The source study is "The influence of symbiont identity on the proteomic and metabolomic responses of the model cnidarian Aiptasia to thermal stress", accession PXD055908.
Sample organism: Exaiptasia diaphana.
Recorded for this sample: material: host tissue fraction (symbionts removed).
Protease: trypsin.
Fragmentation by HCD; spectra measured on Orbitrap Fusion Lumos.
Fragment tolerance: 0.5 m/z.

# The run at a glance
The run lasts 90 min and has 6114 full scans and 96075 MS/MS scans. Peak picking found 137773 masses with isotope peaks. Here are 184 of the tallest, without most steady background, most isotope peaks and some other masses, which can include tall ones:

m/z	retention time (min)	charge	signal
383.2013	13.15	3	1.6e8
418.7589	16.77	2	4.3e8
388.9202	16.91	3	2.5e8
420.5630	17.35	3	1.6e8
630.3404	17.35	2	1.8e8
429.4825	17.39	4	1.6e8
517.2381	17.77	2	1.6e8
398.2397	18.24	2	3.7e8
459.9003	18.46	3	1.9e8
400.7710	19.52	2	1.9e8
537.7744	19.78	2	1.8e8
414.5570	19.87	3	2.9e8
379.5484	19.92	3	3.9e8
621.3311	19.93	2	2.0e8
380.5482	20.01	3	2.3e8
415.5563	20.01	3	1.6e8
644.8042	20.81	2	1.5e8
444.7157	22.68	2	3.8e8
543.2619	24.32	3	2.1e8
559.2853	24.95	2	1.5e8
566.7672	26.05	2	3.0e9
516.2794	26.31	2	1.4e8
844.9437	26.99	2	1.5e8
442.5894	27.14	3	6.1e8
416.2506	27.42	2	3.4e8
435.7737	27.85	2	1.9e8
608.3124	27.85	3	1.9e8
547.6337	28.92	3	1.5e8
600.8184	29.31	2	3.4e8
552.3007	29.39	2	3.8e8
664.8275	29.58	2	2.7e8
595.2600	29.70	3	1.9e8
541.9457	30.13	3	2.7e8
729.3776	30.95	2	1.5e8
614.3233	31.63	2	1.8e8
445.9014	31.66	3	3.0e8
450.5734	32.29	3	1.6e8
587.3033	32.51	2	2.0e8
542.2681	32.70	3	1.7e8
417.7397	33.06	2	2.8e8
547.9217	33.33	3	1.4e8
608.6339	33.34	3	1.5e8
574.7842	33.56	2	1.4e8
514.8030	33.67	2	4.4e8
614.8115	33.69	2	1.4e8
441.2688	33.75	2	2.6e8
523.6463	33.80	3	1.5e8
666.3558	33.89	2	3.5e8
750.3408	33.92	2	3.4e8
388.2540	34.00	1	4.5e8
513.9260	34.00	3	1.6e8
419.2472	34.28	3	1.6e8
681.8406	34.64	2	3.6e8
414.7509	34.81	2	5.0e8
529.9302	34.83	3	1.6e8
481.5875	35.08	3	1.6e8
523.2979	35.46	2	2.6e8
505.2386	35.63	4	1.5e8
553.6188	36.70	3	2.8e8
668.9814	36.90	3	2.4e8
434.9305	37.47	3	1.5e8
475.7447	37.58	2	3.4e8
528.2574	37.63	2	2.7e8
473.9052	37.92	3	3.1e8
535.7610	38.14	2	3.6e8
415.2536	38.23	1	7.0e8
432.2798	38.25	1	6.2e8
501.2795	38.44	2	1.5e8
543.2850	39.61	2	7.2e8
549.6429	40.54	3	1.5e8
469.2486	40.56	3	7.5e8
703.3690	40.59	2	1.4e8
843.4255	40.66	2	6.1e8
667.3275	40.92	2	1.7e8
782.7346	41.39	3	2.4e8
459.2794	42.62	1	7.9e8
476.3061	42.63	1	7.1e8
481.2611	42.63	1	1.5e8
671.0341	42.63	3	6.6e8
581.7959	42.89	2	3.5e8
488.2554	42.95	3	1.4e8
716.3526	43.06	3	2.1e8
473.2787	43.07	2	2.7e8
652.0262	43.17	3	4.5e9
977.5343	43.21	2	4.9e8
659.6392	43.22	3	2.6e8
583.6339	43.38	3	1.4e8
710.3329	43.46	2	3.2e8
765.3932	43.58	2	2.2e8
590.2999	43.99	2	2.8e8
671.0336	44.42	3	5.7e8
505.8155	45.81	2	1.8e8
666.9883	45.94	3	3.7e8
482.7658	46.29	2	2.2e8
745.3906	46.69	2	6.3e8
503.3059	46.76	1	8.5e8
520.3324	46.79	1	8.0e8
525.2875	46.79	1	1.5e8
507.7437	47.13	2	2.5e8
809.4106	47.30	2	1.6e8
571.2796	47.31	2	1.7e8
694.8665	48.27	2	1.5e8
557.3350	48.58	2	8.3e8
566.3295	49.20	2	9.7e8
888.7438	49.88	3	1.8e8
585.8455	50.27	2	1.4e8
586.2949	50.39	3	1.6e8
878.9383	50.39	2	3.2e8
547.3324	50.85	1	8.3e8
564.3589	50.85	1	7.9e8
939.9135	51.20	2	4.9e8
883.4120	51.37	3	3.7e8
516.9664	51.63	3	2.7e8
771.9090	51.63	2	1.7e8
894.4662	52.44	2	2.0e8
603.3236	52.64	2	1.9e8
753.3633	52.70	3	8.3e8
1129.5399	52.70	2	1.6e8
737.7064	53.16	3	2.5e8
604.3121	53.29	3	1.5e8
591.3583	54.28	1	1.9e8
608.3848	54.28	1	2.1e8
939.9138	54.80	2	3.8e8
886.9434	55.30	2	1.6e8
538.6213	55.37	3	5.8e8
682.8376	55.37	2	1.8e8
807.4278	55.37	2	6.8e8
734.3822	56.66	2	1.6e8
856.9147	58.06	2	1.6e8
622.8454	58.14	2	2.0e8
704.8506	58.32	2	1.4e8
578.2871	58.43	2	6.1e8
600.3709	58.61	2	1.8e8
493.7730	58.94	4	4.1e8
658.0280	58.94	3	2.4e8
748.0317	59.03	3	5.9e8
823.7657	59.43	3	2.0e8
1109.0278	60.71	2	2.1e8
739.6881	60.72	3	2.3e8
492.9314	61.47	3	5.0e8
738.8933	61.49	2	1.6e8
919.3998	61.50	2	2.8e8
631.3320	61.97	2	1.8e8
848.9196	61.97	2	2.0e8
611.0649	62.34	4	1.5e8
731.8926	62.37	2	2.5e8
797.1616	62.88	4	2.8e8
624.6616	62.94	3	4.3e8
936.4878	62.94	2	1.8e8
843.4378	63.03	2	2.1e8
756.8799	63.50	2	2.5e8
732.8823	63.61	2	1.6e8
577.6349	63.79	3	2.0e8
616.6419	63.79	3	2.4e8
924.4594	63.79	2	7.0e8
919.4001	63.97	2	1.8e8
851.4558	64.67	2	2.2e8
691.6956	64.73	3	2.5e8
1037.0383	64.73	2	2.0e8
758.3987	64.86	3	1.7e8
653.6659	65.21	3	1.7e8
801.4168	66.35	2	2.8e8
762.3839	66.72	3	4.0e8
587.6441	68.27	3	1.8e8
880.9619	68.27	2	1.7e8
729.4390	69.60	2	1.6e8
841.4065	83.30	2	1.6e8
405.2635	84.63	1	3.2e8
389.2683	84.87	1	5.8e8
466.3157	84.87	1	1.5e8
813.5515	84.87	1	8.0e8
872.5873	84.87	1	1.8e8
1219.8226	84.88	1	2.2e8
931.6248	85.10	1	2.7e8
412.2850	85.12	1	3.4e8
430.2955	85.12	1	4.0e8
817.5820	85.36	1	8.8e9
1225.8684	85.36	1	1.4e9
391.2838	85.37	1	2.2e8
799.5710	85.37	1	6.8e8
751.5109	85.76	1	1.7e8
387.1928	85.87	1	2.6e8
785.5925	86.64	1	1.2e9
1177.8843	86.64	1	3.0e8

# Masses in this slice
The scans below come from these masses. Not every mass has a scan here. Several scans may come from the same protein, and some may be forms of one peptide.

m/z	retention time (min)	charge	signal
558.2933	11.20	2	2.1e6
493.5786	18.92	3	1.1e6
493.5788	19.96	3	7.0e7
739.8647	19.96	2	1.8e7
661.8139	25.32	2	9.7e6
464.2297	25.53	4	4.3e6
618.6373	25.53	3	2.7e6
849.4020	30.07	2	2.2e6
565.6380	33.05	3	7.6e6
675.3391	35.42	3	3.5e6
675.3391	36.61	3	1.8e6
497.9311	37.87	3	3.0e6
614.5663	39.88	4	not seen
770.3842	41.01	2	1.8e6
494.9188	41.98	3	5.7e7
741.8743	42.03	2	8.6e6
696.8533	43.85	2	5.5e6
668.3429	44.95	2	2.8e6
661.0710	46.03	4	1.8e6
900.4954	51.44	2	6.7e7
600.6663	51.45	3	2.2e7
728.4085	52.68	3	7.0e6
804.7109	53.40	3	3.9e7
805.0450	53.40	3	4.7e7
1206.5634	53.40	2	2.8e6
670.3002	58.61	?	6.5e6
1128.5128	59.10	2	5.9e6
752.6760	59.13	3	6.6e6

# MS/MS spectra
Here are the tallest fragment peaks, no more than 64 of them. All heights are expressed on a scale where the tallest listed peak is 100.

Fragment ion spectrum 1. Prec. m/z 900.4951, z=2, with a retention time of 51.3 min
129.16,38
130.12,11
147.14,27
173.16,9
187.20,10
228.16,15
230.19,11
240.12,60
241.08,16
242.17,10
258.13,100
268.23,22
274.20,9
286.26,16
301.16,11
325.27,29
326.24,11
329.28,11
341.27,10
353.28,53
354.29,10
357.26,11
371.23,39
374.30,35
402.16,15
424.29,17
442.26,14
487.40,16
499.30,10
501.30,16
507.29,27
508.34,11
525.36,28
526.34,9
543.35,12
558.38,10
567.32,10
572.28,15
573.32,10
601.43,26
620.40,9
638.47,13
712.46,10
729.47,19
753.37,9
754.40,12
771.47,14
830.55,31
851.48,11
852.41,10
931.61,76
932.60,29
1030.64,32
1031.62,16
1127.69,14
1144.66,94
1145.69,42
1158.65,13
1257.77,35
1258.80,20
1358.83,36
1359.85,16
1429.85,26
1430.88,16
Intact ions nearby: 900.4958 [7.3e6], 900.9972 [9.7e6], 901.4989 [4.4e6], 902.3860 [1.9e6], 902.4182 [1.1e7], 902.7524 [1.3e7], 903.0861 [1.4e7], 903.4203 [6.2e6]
Proposed peptide: EQIATINVTTQNINLK
How sure: 0.99
From: Uncharacterized protein (A0A913WWE5)
Ions assigned: {"147.14": "y1 +K", "374.30": "y3 +NL", "487.40": "y4 +I", "601.43": "y5 +N", "729.47": "y6 +Q", "830.55": "y7 +T", "931.61": "y8 +T", "1030.64": "y9 +V", "1144.66": "y10 +N", "1257.77": "y11 +I", "1358.83": "y12 +T", "1429.85": "y13 +A", "258.13": "b2 +EQ", "371.23": "b3 +I", "442.26": "b4 +A", "543.35": "b5 +T", "129.16": "y1-H2O", "357.26": "y3-NH3", "712.46": "y6-NH3", "1127.69": "y10-NH3", "240.12": "b2-H2O", "353.28": "b3-H2O", "424.29": "b4-H2O", "525.36": "b5-H2O", "638.47": "b6-H2O", "753.37": "b7-NH3", "851.48": "b8-H2O", "230.19": "a2", "932.60": "y8 isotope", "1031.62": "y9 isotope", "1145.69": "y10 isotope", "1258.80": "y11 isotope", "1359.85": "y12 isotope", "1430.88": "y13 isotope"}

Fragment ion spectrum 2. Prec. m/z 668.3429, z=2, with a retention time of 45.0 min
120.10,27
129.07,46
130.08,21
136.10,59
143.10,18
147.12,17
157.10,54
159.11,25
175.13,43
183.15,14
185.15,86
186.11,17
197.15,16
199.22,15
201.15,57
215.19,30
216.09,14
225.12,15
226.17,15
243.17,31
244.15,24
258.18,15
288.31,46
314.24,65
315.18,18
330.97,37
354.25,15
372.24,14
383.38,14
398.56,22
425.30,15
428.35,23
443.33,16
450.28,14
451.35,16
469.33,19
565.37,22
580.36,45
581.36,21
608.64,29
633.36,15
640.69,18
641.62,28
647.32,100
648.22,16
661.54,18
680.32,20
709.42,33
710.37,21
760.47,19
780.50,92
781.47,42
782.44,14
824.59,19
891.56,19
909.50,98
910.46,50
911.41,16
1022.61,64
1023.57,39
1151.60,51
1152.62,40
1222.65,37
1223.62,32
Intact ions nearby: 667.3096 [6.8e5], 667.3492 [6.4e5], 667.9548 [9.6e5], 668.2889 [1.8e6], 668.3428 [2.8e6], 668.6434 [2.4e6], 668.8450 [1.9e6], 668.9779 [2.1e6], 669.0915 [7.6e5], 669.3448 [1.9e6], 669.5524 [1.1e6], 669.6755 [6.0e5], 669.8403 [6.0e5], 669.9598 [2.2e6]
Proposed peptide: IAELEAEYEIR
How sure: 0.99
From: Uncharacterized protein (A0A913WWE5)
Ions assigned: {"175.13": "y1 +R", "288.31": "y2 +I", "580.36": "y4 +YE", "709.42": "y5 +E", "780.50": "y6 +A", "909.50": "y7 +E", "1022.61": "y8 +L", "1151.60": "y9 +E", "1222.65": "y10 +A", "185.15": "b2 +IA", "314.24": "b3 +E", "157.10": "a2 or y1-H2O", "891.56": "y7-H2O or a8", "136.10": "imm. Y", "581.36": "y4 isotope", "781.47": "y6 isotope", "910.46": "y7 isotope", "1023.57": "y8 isotope", "1152.62": "y9 isotope", "1223.62": "y10 isotope"}

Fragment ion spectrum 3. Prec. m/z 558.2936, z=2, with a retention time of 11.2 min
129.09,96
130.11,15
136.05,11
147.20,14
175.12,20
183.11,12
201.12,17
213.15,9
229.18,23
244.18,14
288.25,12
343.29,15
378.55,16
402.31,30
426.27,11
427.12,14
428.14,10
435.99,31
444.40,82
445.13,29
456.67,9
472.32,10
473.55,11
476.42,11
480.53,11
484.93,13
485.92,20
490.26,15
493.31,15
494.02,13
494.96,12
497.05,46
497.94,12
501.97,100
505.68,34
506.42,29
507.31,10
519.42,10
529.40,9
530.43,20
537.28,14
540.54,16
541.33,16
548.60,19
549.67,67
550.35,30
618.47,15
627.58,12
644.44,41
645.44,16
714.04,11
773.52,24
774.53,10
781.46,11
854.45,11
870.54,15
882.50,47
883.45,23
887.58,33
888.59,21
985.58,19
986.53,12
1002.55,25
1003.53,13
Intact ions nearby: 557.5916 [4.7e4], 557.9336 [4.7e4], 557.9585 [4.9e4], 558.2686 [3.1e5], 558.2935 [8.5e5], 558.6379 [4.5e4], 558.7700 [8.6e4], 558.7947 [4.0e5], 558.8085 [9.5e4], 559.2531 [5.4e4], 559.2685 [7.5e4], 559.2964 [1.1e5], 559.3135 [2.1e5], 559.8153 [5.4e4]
Proposed peptide: LDNENKNLR
How sure: 0.99
From: Uncharacterized protein (A0A913WWE5)
Ions assigned: {"175.12": "y1 +R", "288.25": "y2 +L", "402.31": "y3 +N", "530.43": "y4 +K", "644.44": "y5 +N", "773.52": "y6 +E", "887.58": "y7 +N", "444.40": "y7++", "1002.55": "y8 +D", "501.97": "y8++", "229.18": "b2 +LD", "343.29": "b3 +N", "472.32": "b4 +E", "870.54": "y7-NH3", "201.12": "a2", "549.67": "parent-H2O++", "645.44": "y5 isotope", "774.53": "y6 isotope", "888.59": "y7 isotope", "1003.53": "y8 isotope"}

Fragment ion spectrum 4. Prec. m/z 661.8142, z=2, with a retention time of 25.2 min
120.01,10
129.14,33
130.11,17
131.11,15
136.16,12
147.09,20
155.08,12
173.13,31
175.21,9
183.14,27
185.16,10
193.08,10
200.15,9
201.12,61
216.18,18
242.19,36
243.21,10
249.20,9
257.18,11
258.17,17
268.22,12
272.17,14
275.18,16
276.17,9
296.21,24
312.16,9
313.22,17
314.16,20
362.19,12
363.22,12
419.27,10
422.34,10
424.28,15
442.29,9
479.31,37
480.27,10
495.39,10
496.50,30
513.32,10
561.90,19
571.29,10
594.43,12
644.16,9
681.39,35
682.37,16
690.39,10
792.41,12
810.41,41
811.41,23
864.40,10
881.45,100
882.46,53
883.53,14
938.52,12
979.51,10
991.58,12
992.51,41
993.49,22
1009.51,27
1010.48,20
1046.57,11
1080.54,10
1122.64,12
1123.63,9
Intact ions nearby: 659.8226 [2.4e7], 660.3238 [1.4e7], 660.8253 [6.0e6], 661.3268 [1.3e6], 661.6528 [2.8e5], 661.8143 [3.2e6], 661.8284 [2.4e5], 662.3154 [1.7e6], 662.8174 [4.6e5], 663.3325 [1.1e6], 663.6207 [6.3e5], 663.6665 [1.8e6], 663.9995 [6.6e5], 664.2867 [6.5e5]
Proposed peptide: EALQAESDGFQK
How sure: 0.99
From: Uncharacterized protein (A0A913WWE5)
Ions assigned: {"147.09": "y1 +K", "275.18": "y2 +Q", "422.34": "y3 +F", "479.31": "y4 +G", "594.43": "y5 +D", "681.39": "y6 +S", "810.41": "y7 +E", "881.45": "y8 +A", "1009.51": "y9 +Q", "1122.64": "y10 +L", "561.90": "y10++", "201.12": "b2 +EA", "314.16": "b3 +L", "442.29": "b4 +Q", "513.32": "b5 +A", "129.14": "y1-H2O", "257.18": "y2-H2O", "258.17": "y2-NH3", "792.41": "y7-H2O", "864.40": "y8-NH3", "992.51": "y9-NH3", "183.14": "b2-H2O", "296.21": "b3-H2O", "424.28": "b4-H2O", "495.39": "b5-H2O", "173.13": "a2", "120.01": "imm. F", "480.27": "y4 isotope", "682.37": "y6 isotope", "811.41": "y7 isotope", "882.46": "y8 isotope", "993.49": "y9-NH3 isotope", "1010.48": "y9 isotope", "1123.63": "y10 isotope"}

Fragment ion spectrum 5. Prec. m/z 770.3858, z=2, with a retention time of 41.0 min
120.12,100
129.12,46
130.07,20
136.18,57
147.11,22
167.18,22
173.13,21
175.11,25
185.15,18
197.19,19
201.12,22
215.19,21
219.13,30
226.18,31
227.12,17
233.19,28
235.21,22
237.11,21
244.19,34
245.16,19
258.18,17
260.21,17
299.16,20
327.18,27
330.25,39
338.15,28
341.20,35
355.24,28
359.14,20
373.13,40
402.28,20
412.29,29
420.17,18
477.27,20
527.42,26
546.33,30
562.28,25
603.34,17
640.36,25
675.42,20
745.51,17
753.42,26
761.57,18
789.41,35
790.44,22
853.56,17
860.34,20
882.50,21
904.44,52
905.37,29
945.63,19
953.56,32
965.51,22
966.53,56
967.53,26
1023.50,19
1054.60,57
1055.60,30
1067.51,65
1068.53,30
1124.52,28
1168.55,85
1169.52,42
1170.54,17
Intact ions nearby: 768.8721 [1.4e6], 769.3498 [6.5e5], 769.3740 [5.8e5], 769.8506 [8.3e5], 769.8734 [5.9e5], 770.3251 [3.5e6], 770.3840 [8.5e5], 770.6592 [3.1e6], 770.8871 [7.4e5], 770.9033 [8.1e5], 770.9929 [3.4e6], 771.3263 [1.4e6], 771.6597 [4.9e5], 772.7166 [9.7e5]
Proposed peptide: ENEITAELLDAH(cam)K
How sure: 0.75
From: Uncharacterized protein (A0A913WWE5), if the peptide is right
Ions assigned: {"147.11": "y1 +K", "341.20": "y2 +H(cam)", "412.29": "y3 +A", "527.42": "y4 +D", "640.36": "y5 +L", "753.42": "y6 +L", "953.56": "y8 +AE", "477.27": "y8++", "1054.60": "y9 +T", "244.19": "b2 +EN", "373.13": "b3 +E", "129.12": "y1-H2O", "226.18": "b2-H2O", "355.24": "b3-H2O", "882.50": "y7 or b8-H2O", "761.57": "parent-H2O++", "1055.60": "y9 isotope"}

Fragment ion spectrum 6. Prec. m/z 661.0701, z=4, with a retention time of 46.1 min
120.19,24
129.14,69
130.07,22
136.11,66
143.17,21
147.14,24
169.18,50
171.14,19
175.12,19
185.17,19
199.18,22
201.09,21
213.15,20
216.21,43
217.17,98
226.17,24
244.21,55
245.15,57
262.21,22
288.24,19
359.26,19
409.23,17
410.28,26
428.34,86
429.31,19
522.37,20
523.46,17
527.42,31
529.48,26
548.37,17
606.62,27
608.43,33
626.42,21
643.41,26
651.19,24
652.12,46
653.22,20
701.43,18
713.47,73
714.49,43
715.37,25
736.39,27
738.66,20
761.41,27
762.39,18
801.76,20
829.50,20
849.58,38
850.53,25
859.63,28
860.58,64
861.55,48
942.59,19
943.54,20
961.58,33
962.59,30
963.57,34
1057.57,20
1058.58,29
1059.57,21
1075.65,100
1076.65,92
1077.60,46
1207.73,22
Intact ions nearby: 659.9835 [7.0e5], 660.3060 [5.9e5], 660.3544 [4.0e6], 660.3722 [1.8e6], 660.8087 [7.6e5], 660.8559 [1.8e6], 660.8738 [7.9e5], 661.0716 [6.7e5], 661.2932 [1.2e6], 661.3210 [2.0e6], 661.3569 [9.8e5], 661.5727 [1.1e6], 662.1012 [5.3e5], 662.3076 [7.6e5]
Proposed peptide: TKSSIEDYDDSTSYTVLQAAYKR
How sure: 0.90
From: Uncharacterized protein (A0A913WWE5)
Ions assigned: {"175.12": "y1 +R", "608.43": "y5", "736.39": "y6 +Q", "849.58": "y7 +L", "859.63": "y15++", "761.41": "b7", "213.15": "b2-NH3", "136.11": "imm. Y", "850.53": "y7 isotope"}

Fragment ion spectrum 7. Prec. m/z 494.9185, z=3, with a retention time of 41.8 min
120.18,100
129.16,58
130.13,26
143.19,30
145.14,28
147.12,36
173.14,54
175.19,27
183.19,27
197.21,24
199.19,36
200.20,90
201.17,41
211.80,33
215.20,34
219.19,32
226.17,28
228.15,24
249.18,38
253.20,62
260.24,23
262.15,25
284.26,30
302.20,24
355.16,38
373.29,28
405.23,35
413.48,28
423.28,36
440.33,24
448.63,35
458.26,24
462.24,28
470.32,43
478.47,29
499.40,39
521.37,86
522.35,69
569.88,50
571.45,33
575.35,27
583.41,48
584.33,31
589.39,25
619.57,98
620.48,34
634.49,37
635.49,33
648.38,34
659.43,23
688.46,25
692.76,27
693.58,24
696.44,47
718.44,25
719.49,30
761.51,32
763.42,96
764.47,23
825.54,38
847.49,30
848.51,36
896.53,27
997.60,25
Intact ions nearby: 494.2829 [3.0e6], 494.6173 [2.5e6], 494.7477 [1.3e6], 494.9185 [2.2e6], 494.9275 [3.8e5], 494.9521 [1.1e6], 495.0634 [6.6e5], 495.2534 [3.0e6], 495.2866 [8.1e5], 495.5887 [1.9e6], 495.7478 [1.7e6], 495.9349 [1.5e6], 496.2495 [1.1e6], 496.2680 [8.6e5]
Proposed peptide: ENEITAELLDAHK
How sure: 0.99
From: Uncharacterized protein (A0A913WWE5)
Ions assigned: {"147.12": "y1 +K", "284.26": "y2 +H", "470.32": "y4 +DA", "583.41": "y5 +L", "696.44": "y6 +L", "825.54": "y7 +E", "413.48": "y7++", "896.53": "y8 +A", "448.63": "y8++", "997.60": "y9 +T", "499.40": "y9++", "373.29": "b3 +ENE", "129.16": "y1-H2O", "226.17": "b2-H2O", "458.26": "a4", "355.16": "y3 or b3-H2O"}

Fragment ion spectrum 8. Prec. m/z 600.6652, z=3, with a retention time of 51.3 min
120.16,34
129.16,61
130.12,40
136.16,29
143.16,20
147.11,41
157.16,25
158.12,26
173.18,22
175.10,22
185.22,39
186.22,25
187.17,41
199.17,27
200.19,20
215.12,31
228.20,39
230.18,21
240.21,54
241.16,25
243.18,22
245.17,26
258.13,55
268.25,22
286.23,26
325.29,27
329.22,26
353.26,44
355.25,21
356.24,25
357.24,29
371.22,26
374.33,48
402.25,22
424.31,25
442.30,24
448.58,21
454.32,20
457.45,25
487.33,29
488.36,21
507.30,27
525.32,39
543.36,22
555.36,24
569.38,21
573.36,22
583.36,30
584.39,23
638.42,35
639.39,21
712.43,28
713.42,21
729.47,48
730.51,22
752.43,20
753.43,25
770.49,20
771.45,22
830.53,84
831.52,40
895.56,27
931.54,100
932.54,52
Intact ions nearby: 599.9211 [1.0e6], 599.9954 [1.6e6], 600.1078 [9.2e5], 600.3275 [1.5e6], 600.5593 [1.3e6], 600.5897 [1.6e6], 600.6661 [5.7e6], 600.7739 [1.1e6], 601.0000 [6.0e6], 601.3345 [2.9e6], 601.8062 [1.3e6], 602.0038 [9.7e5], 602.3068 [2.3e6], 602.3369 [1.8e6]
The same neutral mass as scan 1, at another charge and at about the same time. Shared peaks include that scan's b4, b5, y1, y3, y4, y6, y7 and y8.
Proposed peptide: EQIATINVTTQNINLK
How sure: 0.99
From: Uncharacterized protein (A0A913WWE5)
Ions assigned: {"147.11": "y1 +K", "374.33": "y3 +NL", "487.33": "y4 +I", "729.47": "y6 +QN", "830.53": "y7 +T", "931.54": "y8 +T", "258.13": "b2 +EQ", "371.22": "b3 +I", "442.30": "b4 +A", "543.36": "b5 +T", "770.49": "b7 +IN", "129.16": "y1-H2O", "243.18": "y2-NH3", "356.24": "y3-H2O", "357.24": "y3-NH3", "583.36": "y5-H2O", "712.43": "y6-NH3", "525.32": "b5-H2O", "638.42": "b6-H2O", "752.43": "b7-H2O", "753.43": "b7-NH3", "230.18": "a2", "730.51": "y6 isotope", "831.52": "y7 isotope", "932.54": "y8 isotope"}

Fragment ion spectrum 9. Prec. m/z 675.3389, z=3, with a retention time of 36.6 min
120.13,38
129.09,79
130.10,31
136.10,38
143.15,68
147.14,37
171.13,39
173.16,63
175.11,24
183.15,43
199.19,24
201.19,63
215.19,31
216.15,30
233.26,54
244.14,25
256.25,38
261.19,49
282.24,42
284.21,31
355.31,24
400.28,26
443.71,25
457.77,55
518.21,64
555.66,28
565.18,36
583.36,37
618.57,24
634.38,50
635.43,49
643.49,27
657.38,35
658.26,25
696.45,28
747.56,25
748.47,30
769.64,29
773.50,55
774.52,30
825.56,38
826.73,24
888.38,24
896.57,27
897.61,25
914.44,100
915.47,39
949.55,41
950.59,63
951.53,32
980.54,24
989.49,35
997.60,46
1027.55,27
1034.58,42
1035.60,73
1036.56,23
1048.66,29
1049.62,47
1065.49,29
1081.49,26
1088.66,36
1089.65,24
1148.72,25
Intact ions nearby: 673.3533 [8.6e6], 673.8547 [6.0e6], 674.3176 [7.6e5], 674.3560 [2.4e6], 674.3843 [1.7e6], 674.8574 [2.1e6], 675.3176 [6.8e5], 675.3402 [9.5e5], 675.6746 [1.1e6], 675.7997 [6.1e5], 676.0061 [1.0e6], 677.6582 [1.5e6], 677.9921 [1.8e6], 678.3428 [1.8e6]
Proposed peptide: AQE(cam)RENEITAELLDAHK
How sure: 0.20
Other contenders: AQERE(cam)NEITAELLDAHK (prob. 0.20); AQERENE(cam)ITAELLDAHK (prob. 0.20); (cam)-AQERENEITAELLDAHK (prob. 0.15)
From: Uncharacterized protein (A0A913WWE5), if the peptide is right
Ions assigned (best match): {"147.14": "y1 +K", "284.21": "y2 +H", "355.31": "y3 +A", "583.36": "y5 +LD", "696.45": "y6 +L", "825.56": "y7 +E", "896.57": "y8 +A", "997.60": "y9 +T", "914.44": "b7", "457.77": "b7++", "1027.55": "b8 +I", "565.18": "b9++ +T", "129.09": "y1-H2O", "980.54": "y9-NH3", "555.66": "y10++ or b9-H2O++", "826.73": "y7 isotope", "915.47": "b7 isotope"}

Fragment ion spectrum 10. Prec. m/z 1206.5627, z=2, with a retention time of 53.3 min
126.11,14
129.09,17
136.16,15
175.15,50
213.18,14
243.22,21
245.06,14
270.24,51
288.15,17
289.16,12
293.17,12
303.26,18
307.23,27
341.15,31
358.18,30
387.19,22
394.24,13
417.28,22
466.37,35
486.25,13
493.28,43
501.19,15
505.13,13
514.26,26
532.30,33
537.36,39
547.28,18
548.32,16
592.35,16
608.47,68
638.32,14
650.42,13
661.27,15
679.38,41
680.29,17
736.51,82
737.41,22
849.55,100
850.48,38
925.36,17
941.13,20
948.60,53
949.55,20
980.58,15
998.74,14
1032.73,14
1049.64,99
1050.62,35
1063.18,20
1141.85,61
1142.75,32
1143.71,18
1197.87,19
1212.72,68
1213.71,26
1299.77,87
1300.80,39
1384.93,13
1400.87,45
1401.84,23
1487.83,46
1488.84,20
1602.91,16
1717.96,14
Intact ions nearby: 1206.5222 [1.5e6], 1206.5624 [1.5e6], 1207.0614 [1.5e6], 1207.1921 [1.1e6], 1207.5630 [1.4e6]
Against scan 6, the neutral mass is about 229.14 Da lighter. Recurring here: scan 6's y5, y6 and y7. Shifted by that mass: scan 6's b7 to 532.30 (b5 here).
Proposed peptide: SSIEDYDDSTSYTVLQAAYKR
How sure: 0.99
From: Uncharacterized protein (A0A913WWE5)
Ions assigned: {"303.26": "y2 +KR", "466.37": "y3 +Y", "537.36": "y4 +A", "608.47": "y5 +A", "736.51": "y6 +Q", "849.55": "y7 +L", "948.60": "y8 +V", "1049.64": "y9 +T", "1212.72": "y10 +Y", "1299.77": "y11 +S", "650.42": "y11++", "1400.87": "y12 +T", "1487.83": "y13 +S", "1602.91": "y14 +D", "1717.96": "y15 +D", "941.13": "y16++ +Y", "998.74": "y17++ +D", "1063.18": "y18++ +E", "288.15": "b3 +SSI", "417.28": "b4 +E", "532.30": "b5 +D", "925.36": "b8 +YDD", "1032.73": "y9-NH3", "270.24": "b3-H2O", "514.26": "b5-H2O", "175.15": "y1 or b2", "1197.87": "parent-H2O++", "136.16": "imm. Y", "737.41": "y6 isotope", "850.48": "y7 isotope", "949.55": "y8 isotope", "1050.62": "y9 isotope", "1213.71": "y10 isotope", "1300.80": "y11 isotope", "1401.84": "y12 isotope", "1488.84": "y13 isotope"}

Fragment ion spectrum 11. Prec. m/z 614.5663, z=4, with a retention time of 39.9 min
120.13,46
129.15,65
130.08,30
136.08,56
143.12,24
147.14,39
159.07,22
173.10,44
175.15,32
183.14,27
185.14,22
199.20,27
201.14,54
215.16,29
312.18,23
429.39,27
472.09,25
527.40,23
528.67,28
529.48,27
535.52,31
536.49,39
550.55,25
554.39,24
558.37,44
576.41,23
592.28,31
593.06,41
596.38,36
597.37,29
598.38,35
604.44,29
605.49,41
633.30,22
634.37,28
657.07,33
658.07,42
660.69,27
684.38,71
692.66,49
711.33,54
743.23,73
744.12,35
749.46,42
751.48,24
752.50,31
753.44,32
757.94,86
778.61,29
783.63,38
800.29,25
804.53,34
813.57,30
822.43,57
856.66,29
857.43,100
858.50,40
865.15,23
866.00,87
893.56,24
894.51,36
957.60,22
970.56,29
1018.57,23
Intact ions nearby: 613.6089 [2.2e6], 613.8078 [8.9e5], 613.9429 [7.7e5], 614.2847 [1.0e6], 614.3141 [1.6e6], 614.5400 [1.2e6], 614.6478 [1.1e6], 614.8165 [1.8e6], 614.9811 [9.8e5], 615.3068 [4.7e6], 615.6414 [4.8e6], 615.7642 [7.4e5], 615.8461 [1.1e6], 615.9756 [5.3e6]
Proposed peptide: AQERENEITAELLDAHKM(ox)IAR selected as M+1
How sure: 0.99
From: Uncharacterized protein (A0A913WWE5)
Ions assigned: {"175.15": "y1 +R", "634.37": "y5", "957.60": "y8 +DAH", "592.28": "y10++ +LL", "657.07": "y11++ +E", "743.23": "y13++ +TA", "576.41": "y15+++ +EI", "752.50": "y19+++", "857.43": "b7", "429.39": "b7++", "970.56": "b8 +I", "536.49": "b9++ +T", "749.46": "b13++", "753.44": "y6-H2O", "183.14": "b2-NH3", "312.18": "b3-NH3", "692.66": "y12++ or b12++", "858.50": "b7 isotope"}

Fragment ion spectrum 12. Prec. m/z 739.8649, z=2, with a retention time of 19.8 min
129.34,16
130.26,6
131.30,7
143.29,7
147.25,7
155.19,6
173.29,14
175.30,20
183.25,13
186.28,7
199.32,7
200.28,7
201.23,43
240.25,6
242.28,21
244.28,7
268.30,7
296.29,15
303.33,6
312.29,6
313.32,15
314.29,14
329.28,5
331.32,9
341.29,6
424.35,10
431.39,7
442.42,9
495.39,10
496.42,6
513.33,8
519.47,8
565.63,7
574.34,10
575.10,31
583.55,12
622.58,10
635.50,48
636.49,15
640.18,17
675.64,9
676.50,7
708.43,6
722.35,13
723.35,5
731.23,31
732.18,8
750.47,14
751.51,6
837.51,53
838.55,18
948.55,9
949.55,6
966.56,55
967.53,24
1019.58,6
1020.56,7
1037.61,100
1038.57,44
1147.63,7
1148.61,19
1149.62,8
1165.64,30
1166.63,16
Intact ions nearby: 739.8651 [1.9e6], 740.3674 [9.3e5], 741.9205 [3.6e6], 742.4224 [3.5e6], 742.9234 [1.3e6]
Against scan 4, the neutral mass is about 156.10 Da heavier. The peaks in common include that scan's b2, b3, b4 and b5. Moved by the same mass: that scan's y1 to 303.33 (y2 here), y2 to 431.39 (y3 here), y4 to 635.50 (y5 here), y5 to 750.47 (y6 here), y6 to 837.51 (y7 here).
Proposed peptide: EALQAESDGFQKR
How sure: 0.99
From: Uncharacterized protein (A0A913WWE5)
Ions assigned: {"175.30": "y1 +R", "303.33": "y2 +K", "431.39": "y3 +Q", "635.50": "y5 +GF", "750.47": "y6 +D", "837.51": "y7 +S", "966.56": "y8 +E", "1037.61": "y9 +A", "519.47": "y9++", "1165.64": "y10 +Q", "583.55": "y10++", "640.18": "y11++ +L", "675.64": "y12++ +A", "201.23": "b2 +EA", "314.29": "b3 +L", "442.42": "b4 +Q", "513.33": "b5 +A", "948.55": "y8-H2O", "1019.58": "y9-H2O", "1147.63": "y10-H2O", "574.34": "y10-H2O++", "183.25": "b2-H2O", "296.29": "b3-H2O", "424.35": "b4-H2O", "495.39": "b5-H2O", "173.29": "a2", "1148.61": "y10-NH3 or a11", "731.23": "parent-H2O++", "636.49": "y5 isotope", "751.51": "y6 isotope", "838.55": "y7 isotope", "967.53": "y8 isotope", "1038.57": "y9 isotope", "1166.63": "y10 isotope"}

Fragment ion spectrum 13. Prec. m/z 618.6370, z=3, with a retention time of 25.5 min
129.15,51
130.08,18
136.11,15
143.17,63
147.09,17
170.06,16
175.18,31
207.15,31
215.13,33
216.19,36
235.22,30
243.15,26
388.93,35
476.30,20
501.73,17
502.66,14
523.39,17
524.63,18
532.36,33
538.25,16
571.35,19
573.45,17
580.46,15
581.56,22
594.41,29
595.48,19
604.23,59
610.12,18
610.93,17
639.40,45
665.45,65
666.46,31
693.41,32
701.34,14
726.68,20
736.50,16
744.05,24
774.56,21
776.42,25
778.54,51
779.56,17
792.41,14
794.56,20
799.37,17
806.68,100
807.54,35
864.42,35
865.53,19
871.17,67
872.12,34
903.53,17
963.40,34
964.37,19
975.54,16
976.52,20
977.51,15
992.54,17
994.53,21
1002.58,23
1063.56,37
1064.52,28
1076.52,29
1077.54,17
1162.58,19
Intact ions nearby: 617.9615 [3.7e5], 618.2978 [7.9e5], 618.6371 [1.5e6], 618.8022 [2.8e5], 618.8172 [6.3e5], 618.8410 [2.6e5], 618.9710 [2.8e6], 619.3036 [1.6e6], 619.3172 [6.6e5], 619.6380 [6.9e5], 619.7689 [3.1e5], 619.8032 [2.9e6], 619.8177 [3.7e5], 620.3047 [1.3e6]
Proposed peptide: LEC(cam)C(cam)RDEILAYQKR
How sure: 0.99
From: Uncharacterized protein (A0A913WWE5)
Ions assigned: {"175.18": "y1 +R", "216.19": "y3++ +QK", "594.41": "y4 +Y", "665.45": "y5 +A", "778.54": "y6 +L", "726.68": "y11++", "806.68": "y12++ +C(cam)", "871.17": "y13++ +E", "243.15": "b2 +LE", "963.40": "b7", "1076.52": "b8 +I", "776.42": "b12++", "701.34": "b5-H2O", "215.13": "a2", "136.11": "imm. Y", "666.46": "y5 isotope", "779.56": "y6 isotope", "964.37": "b7 isotope", "1077.54": "b8 isotope"}

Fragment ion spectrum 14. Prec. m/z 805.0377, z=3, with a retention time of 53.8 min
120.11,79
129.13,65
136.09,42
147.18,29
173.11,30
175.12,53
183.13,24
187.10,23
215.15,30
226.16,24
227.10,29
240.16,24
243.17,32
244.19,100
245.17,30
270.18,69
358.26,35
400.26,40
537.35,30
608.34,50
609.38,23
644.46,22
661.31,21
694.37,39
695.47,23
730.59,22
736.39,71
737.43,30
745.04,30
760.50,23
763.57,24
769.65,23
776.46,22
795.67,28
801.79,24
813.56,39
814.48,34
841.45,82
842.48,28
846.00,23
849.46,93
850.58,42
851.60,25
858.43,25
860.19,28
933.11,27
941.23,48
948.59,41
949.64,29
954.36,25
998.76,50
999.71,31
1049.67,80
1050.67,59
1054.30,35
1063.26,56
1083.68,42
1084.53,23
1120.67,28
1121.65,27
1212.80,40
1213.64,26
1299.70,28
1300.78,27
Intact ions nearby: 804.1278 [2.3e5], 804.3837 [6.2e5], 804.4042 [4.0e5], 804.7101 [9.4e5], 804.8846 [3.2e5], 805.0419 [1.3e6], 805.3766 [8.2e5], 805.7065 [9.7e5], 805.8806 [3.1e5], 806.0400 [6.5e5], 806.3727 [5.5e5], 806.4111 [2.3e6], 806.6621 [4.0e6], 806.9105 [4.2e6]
Compared with scan 10, the neutral mass is about 0.98 Da heavier. Shared peaks include scan 10's y4, y5 and y17++.
Proposed peptide: SSIEDYDDSTSYTVLQ(deam)AAYKR
How sure: 0.60
From: Uncharacterized protein (A0A913WWE5), if the peptide is right
Ions assigned: {"537.35": "y4", "608.34": "y5 +A", "737.43": "y6 +Q(deam)", "949.64": "y8 +VL", "1050.67": "y9 +T", "745.04": "y13++", "860.19": "y15++ +DD", "998.76": "y17++ +DY", "776.46": "y20+++ +SIE", "270.18": "b3-H2O", "147.18": "a2", "175.12": "y1 or b2", "136.09": "imm. Y", "609.38": "y5 isotope"}

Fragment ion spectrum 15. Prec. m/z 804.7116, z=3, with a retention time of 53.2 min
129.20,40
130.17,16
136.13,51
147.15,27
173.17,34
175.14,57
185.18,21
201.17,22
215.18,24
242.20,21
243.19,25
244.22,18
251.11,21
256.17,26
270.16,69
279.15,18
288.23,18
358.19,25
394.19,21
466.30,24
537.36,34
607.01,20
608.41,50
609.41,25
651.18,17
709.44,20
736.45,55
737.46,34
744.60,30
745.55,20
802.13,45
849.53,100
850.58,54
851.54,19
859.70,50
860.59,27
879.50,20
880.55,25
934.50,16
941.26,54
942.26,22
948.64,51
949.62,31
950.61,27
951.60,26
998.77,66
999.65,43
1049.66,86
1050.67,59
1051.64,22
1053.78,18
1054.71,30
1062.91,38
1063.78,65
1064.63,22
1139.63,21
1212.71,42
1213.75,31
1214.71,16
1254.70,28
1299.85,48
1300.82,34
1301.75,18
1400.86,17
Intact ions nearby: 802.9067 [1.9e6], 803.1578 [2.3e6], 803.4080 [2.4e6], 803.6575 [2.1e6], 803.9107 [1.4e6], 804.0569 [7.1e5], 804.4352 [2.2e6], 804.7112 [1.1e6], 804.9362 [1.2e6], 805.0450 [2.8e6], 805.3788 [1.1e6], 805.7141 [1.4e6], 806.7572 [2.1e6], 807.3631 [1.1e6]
The same neutral mass as scan 10, at another charge and at about the same time. Shared peaks include scan 10's y8, y9, y10, y11, y12, y16++, y17++ and y18++.
Proposed peptide: SSIEDYDDSTSYTVLQAAYKR
How sure: 0.99
From: Uncharacterized protein (A0A913WWE5)
Ions assigned: {"466.30": "y3 +YKR", "537.36": "y4 +A", "608.41": "y5 +A", "736.45": "y6 +Q", "849.53": "y7 +L", "948.64": "y8 +V", "1049.66": "y9 +T", "1212.71": "y10 +Y", "607.01": "y10++", "1299.85": "y11 +S", "1400.86": "y12 +T", "744.60": "y13++ +S", "802.13": "y14++ +D", "859.70": "y15++ +D", "941.26": "y16++ +Y", "998.77": "y17++ +D", "1062.91": "y18++ +E", "709.44": "y18+++", "288.23": "b3 +SSI", "270.16": "b3-H2O", "147.15": "a2", "175.14": "y1 or b2", "136.13": "imm. Y", "609.41": "y5 isotope", "737.46": "y6 isotope", "850.58": "y7 isotope", "949.62": "y8 isotope", "1050.67": "y9 isotope", "1213.75": "y10 isotope", "1300.82": "y11 isotope"}

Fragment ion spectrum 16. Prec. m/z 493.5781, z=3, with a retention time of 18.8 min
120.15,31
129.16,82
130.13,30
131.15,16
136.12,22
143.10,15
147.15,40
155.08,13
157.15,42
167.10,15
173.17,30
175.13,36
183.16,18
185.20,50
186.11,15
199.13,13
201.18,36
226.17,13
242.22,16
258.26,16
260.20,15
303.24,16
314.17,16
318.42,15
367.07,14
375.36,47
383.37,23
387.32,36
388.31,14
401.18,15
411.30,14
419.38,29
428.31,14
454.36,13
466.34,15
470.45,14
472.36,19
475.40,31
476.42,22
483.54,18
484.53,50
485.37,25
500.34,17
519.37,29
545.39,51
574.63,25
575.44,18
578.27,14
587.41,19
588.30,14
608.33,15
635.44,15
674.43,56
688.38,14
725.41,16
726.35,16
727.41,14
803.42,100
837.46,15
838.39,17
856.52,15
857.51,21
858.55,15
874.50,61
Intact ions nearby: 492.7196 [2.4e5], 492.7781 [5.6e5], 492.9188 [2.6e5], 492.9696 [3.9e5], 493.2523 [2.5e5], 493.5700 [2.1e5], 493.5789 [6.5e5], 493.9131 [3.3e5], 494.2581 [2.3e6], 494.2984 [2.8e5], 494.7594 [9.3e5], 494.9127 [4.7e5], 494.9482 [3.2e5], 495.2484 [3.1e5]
Same neutral mass as scan 12, in a different charge state. Shared peaks include scan 12's b2, b3, y1, y2, y5, y7 and y9++.
Proposed peptide: EALQAESDGFQKR
How sure: 0.99
From: Uncharacterized protein (A0A913WWE5)
Ions assigned: {"175.13": "y1 +R", "303.24": "y2 +K", "578.27": "y4 +FQ", "635.44": "y5 +G", "318.42": "y5++", "837.46": "y7 +SD", "419.38": "y7++", "519.37": "y9++ +AE", "201.18": "b2 +EA", "314.17": "b3 +L", "157.15": "y1-H2O", "183.16": "b2-H2O", "173.17": "a2", "120.15": "imm. F"}

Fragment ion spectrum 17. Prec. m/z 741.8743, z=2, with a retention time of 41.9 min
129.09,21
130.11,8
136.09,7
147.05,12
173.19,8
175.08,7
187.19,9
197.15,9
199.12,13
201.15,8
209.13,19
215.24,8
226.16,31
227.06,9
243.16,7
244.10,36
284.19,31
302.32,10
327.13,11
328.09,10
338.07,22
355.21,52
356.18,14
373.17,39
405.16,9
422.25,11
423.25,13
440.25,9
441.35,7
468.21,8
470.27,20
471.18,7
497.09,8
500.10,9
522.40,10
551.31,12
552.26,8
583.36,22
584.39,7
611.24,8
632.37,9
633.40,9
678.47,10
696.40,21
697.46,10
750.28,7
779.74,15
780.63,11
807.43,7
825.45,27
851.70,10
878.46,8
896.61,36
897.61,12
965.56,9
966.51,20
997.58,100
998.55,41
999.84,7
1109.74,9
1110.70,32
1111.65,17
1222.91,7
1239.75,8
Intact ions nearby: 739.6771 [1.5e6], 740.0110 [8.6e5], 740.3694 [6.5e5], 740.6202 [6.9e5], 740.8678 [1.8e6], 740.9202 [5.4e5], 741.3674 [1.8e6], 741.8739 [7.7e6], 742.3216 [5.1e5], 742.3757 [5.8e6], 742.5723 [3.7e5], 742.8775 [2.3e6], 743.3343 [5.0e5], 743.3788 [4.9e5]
Same neutral mass as scan 7, in a different charge state and at about the same time. Recurring here: that scan's y1, y2, y4, y5, y6, y7, y8 and y9.
Proposed peptide: ENEITAELLDAHK
How sure: 0.99
From: Uncharacterized protein (A0A913WWE5)
Ions assigned: {"147.05": "y1 +K", "284.19": "y2 +H", "355.21": "y3 +A", "470.27": "y4 +D", "583.36": "y5 +L", "696.40": "y6 +L", "825.45": "y7 +E", "896.61": "y8 +A", "997.58": "y9 +T", "1110.70": "y10 +I", "1239.75": "y11 +E", "244.10": "b2 +EN", "373.17": "b3 +E", "129.09": "y1-H2O", "807.43": "y7-H2O", "878.46": "y8-H2O", "226.16": "b2-H2O", "468.21": "b4-H2O", "471.18": "y4 isotope", "584.39": "y5 isotope", "697.46": "y6 isotope", "897.61": "y8 isotope", "998.55": "y9 isotope", "1111.65": "y10 isotope"}

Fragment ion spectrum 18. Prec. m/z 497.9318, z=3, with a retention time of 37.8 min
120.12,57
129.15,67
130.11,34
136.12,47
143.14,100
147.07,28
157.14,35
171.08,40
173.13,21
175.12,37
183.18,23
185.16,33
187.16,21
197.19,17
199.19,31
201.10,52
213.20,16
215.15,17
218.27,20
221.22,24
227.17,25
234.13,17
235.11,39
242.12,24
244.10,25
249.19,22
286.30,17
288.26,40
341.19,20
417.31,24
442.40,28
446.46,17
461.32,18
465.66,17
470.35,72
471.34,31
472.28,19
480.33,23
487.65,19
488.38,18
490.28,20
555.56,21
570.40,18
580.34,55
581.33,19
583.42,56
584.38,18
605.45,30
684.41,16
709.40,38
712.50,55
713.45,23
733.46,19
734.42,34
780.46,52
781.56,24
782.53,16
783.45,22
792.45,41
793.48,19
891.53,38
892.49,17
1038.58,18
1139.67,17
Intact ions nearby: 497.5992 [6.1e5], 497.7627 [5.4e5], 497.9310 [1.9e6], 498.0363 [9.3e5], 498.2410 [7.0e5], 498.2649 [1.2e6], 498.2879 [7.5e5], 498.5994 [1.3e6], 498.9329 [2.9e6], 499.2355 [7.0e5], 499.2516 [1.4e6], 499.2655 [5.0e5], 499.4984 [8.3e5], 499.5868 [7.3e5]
Compared with scan 2, this peptide measures about 156.10 Da heavier. Shared peaks include that scan's y1, y2, y4, y5 and y6. Moved by the same mass: scan 2's b2 to 341.19 (b3 here), b3 to 470.35 (b4 here).
Proposed peptide: RIAELEAEYEIR
How sure: 0.99
From: Uncharacterized protein (A0A913WWE5)
Ions assigned: {"175.12": "y1 +R", "288.26": "y2 +I", "417.31": "y3 +E", "580.34": "y4 +Y", "709.40": "y5 +E", "780.46": "y6 +A", "341.19": "b3 +RIA", "171.08": "b3++", "470.35": "b4 +E", "583.42": "b5 +L", "712.50": "b6 +E", "783.45": "b7 +A", "157.14": "y1-H2O", "446.46": "y7-H2O++", "129.15": "a1", "136.12": "imm. Y", "471.34": "b4 isotope", "581.33": "y4 isotope", "584.38": "b5 isotope", "713.45": "b6 isotope", "781.56": "y6 isotope"}

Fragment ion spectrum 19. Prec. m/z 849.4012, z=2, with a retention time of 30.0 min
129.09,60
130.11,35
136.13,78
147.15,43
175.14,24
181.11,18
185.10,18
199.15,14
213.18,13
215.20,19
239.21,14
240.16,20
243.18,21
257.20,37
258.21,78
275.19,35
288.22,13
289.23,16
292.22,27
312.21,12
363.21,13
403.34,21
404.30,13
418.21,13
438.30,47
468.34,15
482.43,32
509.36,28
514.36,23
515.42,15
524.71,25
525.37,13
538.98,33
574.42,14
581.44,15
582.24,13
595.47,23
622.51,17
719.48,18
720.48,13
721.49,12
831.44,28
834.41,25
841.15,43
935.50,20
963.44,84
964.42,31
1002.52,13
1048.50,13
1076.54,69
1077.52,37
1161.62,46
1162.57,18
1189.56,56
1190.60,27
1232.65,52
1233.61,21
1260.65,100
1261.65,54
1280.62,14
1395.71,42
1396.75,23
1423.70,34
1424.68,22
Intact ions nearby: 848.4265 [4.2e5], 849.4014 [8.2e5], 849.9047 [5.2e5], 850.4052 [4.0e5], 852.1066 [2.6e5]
Relative to scan 13, the neutral mass is about 156.10 Da lighter. Shared peaks include that scan's b2, b7 and b8. Moved by the same mass: scan 13's y4 to 438.30 (y3 here), y5 to 509.36 (y4 here), y6 to 622.51 (y5 here).
Proposed peptide: LEC(cam)C(cam)RDEILAYQK
How sure: 0.99
From: Uncharacterized protein (A0A913WWE5)
Ions assigned: {"147.15": "y1 +K", "275.19": "y2 +Q", "438.30": "y3 +Y", "509.36": "y4 +A", "622.51": "y5 +L", "243.18": "b2 +LE", "403.34": "b3 +C(cam)", "834.41": "b6 +C(cam)RD", "963.44": "b7 +E", "482.43": "b7++", "1076.54": "b8 +I", "538.98": "b8++", "1189.56": "b9 +L", "595.47": "b9++", "1260.65": "b10 +A", "1423.70": "b11 +Y", "129.09": "y1-H2O", "257.20": "y2-H2O", "258.21": "y2-NH3", "215.20": "a2", "1048.50": "a8", "719.48": "b5 or y11-H2O++", "136.13": "imm. Y", "964.42": "b7 isotope", "1077.52": "b8 isotope", "1190.60": "b9 isotope", "1261.65": "b10 isotope", "1424.68": "b11 isotope"}

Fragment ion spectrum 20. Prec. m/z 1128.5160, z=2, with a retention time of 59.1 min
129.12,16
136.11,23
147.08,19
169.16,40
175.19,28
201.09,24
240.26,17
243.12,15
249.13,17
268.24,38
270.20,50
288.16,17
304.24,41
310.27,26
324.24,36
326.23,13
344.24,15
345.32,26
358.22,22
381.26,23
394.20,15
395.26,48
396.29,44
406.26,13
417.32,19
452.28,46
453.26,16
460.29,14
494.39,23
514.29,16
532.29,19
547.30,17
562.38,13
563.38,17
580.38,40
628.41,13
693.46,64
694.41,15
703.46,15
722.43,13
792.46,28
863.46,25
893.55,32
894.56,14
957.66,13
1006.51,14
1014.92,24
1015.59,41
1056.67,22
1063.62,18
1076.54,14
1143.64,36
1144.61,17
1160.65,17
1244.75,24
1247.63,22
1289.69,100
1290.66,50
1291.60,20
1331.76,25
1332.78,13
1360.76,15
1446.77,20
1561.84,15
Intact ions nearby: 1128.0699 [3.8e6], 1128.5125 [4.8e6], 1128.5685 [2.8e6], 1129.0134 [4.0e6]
Compared with scan 10, the neutral mass is about 156.09 Da lighter. Shared peaks include that scan's b3, b4 and b5. Moved by the same mass: that scan's y3 to 310.27 (y2 here), y4 to 381.26 (y3 here), y5 to 452.28 (y4 here), y6 to 580.38 (y5 here), y7 to 693.46 (y6 here).
Proposed peptide: SSIEDYDDSTSYTVLQAAYK
How sure: 0.99
From: Uncharacterized protein (A0A913WWE5)
Ions assigned: {"310.27": "y2 +YK", "381.26": "y3 +A", "452.28": "y4 +A", "580.38": "y5 +Q", "693.46": "y6 +L", "893.55": "y8 +TV", "1056.67": "y9 +Y", "1143.64": "y10 +S", "1244.75": "y11 +T", "1331.76": "y12 +S", "1446.77": "y13 +D", "1561.84": "y14 +D", "175.19": "b2 +SS", "288.16": "b3 +I", "417.32": "b4 +E", "532.29": "b5 +D", "129.12": "y1-H2O", "562.38": "y5-H2O", "270.20": "b3-H2O", "514.29": "b5-H2O", "147.08": "y1 or a2", "563.38": "y5-NH3 or y10-H2O++", "792.46": "y7 or b7-H2O", "136.11": "imm. Y", "453.26": "y4 isotope", "694.41": "y6 isotope", "894.56": "y8 isotope", "1144.61": "y10 isotope", "1332.78": "y12 isotope"}

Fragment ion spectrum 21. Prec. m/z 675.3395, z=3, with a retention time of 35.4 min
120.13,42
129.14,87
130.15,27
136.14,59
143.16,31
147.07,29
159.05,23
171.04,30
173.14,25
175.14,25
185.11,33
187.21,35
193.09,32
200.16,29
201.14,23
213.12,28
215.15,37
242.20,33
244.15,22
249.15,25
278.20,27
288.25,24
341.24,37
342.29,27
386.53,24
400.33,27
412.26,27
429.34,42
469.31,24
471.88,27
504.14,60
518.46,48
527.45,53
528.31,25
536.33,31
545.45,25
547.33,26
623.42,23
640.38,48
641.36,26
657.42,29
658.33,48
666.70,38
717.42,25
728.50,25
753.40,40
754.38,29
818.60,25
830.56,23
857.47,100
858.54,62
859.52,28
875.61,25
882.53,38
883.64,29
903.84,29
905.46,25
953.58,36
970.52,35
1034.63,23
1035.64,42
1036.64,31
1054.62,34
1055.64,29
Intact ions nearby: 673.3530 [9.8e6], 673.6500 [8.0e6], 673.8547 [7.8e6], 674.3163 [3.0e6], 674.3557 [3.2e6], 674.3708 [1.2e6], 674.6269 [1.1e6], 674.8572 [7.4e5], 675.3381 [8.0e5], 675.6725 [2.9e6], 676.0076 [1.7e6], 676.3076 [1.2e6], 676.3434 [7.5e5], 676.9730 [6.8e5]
Proposed peptide: AQERENEITAELLDAH(cam)K
How sure: 0.90
From: Uncharacterized protein (A0A913WWE5)
Ions assigned: {"147.07": "y1 +K", "341.24": "y2 +H(cam)", "412.26": "y3 +A", "640.38": "y5 +LD", "753.40": "y6 +L", "882.53": "y7 +E", "953.58": "y8 +A", "1054.62": "y9 +T", "200.16": "b2 +AQ", "728.50": "b6", "857.47": "b7 +E", "429.34": "b7++", "970.52": "b8 +I", "536.33": "b9++ +T", "129.14": "y1-H2O", "623.42": "y5-NH3", "527.45": "y4 or b9-H2O++", "641.36": "y5 isotope", "858.54": "b7 isotope", "1055.64": "y9 isotope"}

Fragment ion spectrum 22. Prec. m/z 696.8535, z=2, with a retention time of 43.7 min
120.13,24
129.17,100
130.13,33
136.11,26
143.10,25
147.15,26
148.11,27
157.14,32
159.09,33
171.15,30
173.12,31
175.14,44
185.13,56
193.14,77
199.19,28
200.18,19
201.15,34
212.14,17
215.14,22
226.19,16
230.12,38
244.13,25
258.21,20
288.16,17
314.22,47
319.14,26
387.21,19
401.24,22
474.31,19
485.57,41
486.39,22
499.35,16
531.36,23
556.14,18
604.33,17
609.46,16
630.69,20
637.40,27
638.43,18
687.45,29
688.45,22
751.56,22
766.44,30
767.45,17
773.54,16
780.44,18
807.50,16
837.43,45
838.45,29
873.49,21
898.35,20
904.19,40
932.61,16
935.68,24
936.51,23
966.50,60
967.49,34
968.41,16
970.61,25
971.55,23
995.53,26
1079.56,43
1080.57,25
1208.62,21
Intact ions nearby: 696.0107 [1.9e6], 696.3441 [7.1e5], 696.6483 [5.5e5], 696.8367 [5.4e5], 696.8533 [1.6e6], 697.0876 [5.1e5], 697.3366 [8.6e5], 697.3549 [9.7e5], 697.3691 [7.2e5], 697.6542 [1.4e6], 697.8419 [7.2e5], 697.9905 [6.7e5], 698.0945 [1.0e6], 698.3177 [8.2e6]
Relative to scan 2, the neutral mass is about 57.02 Da heavier. The peaks in common include scan 2's b2, b3, y1 and y2. Moved by the same mass: that scan's y4 to 637.40, y5 to 766.44, y6 to 837.43, y7 to 966.50, y8 to 1079.56.
Proposed peptide: IAELEAEYE(cam)IR
How sure: 0.75
From: Uncharacterized protein (A0A913WWE5), if the peptide is right
Ions assigned: {"175.14": "y1 +R", "288.16": "y2 +I", "474.31": "y3 +E(cam)", "637.40": "y4 +Y", "766.44": "y5 +E", "837.43": "y6 +A", "966.50": "y7 +E", "1079.56": "y8 +L", "1208.62": "y9 +E", "185.13": "b2 +IA", "314.22": "b3 +E", "157.14": "a2 or y1-H2O", "136.11": "imm. Y", "767.45": "y5 isotope", "838.45": "y6 isotope", "967.49": "y7 isotope", "1080.57": "y8 isotope"}

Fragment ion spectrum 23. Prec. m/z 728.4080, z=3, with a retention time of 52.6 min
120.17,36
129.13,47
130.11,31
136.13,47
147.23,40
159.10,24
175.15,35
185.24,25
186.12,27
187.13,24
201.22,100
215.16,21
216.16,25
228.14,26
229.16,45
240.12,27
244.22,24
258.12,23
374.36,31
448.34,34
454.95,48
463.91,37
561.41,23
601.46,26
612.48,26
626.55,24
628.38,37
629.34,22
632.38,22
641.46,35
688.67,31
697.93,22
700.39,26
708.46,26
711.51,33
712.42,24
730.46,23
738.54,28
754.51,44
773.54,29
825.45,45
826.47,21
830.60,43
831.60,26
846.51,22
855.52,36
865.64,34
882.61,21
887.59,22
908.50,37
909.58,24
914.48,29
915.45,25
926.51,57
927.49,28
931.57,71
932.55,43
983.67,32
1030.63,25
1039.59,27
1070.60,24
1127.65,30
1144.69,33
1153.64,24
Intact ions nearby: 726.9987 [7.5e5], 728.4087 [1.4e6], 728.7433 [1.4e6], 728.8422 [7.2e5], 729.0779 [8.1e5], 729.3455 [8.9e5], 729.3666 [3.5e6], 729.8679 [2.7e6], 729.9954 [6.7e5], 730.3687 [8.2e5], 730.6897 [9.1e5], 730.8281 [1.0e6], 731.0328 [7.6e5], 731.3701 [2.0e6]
Compared with scan 1, this peptide measures about 383.23 Da heavier. Recurring here: that scan's y1, y3, y5, y7, y8, y9 and y10. Shifted by that mass: that scan's b2 to 641.46 (b5 here), b3 to 754.51 (b6 here), b4 to 825.45 (b7 here), b5 to 926.51 (b8 here).
Proposed peptide: NLREQIATINVTTQNINLK
How sure: 0.99
From: Uncharacterized protein (A0A913WWE5)
Ions assigned: {"147.23": "y1 +K", "374.36": "y3 +NL", "244.22": "y4++ +I", "601.46": "y5 +N", "830.60": "y7 +TQ", "931.57": "y8 +T", "1030.63": "y9 +V", "1144.69": "y10 +N", "228.14": "b2 +NL", "641.46": "b5 +REQ", "754.51": "b6 +I", "825.45": "b7 +A", "926.51": "b8 +T", "463.91": "b8++", "1039.59": "b9 +I", "1153.64": "b10 +N", "129.13": "y1-H2O", "711.51": "y6-H2O", "1127.65": "y10-NH3", "826.47": "b7 isotope", "831.60": "y7 isotope", "927.49": "b8 isotope", "932.55": "y8 isotope"}

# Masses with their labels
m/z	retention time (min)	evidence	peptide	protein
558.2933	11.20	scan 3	LDNENKNLR	Uncharacterized protein (A0A913WWE5)
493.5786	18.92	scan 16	EALQAESDGFQKR	Uncharacterized protein (A0A913WWE5)
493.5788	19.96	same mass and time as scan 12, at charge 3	EALQAESDGFQKR	Uncharacterized protein (A0A913WWE5)
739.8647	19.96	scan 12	EALQAESDGFQKR	Uncharacterized protein (A0A913WWE5)
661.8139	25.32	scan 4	EALQAESDGFQK	Uncharacterized protein (A0A913WWE5)
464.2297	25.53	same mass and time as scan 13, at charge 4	LEC(cam)C(cam)RDEILAYQKR	Uncharacterized protein (A0A913WWE5)
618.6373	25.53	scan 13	LEC(cam)C(cam)RDEILAYQKR	Uncharacterized protein (A0A913WWE5)
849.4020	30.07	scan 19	LEC(cam)C(cam)RDEILAYQK	Uncharacterized protein (A0A913WWE5)
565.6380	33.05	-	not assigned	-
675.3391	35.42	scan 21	AQERENEITAELLDAH(cam)K	Uncharacterized protein (A0A913WWE5)
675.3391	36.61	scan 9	AQE(cam)RENEITAELLDAHK (only a guess)	Uncharacterized protein (A0A913WWE5), if the peptide is right
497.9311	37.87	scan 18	RIAELEAEYEIR	Uncharacterized protein (A0A913WWE5)
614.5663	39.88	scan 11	AQERENEITAELLDAHKM(ox)IAR selected as M+1	Uncharacterized protein (A0A913WWE5)
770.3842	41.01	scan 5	ENEITAELLDAH(cam)K (uncertain)	Uncharacterized protein (A0A913WWE5), if the peptide is right
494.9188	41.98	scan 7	ENEITAELLDAHK	Uncharacterized protein (A0A913WWE5)
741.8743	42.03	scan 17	ENEITAELLDAHK	Uncharacterized protein (A0A913WWE5)
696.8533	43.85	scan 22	IAELEAEYE(cam)IR (uncertain)	Uncharacterized protein (A0A913WWE5), if the peptide is right
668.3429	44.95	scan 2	IAELEAEYEIR	Uncharacterized protein (A0A913WWE5)
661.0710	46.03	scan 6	TKSSIEDYDDSTSYTVLQAAYKR	Uncharacterized protein (A0A913WWE5)
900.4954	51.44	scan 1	EQIATINVTTQNINLK	Uncharacterized protein (A0A913WWE5)
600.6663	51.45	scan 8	EQIATINVTTQNINLK	Uncharacterized protein (A0A913WWE5)
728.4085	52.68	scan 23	NLREQIATINVTTQNINLK	Uncharacterized protein (A0A913WWE5)
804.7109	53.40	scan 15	SSIEDYDDSTSYTVLQAAYKR	Uncharacterized protein (A0A913WWE5)
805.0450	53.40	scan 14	SSIEDYDDSTSYTVLQ(deam)AAYKR (uncertain)	Uncharacterized protein (A0A913WWE5), if the peptide is right
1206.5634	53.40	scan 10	SSIEDYDDSTSYTVLQAAYKR	Uncharacterized protein (A0A913WWE5)
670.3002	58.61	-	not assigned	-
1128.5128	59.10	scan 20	SSIEDYDDSTSYTVLQAAYK	Uncharacterized protein (A0A913WWE5)
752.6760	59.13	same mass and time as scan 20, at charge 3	SSIEDYDDSTSYTVLQAAYK	Uncharacterized protein (A0A913WWE5)

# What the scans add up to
- Scans 1, 2, 3, 4, 6, 7, 8, 10, 11, 12, 13, 15, 16, 17, 18, 19, 20, 21 and 23: 15 peptides of Uncharacterized protein (A0A913WWE5). These scans cover residues 2501-2607 of its 2825 residues. Scans 5, 9, 14 and 22 may belong here too.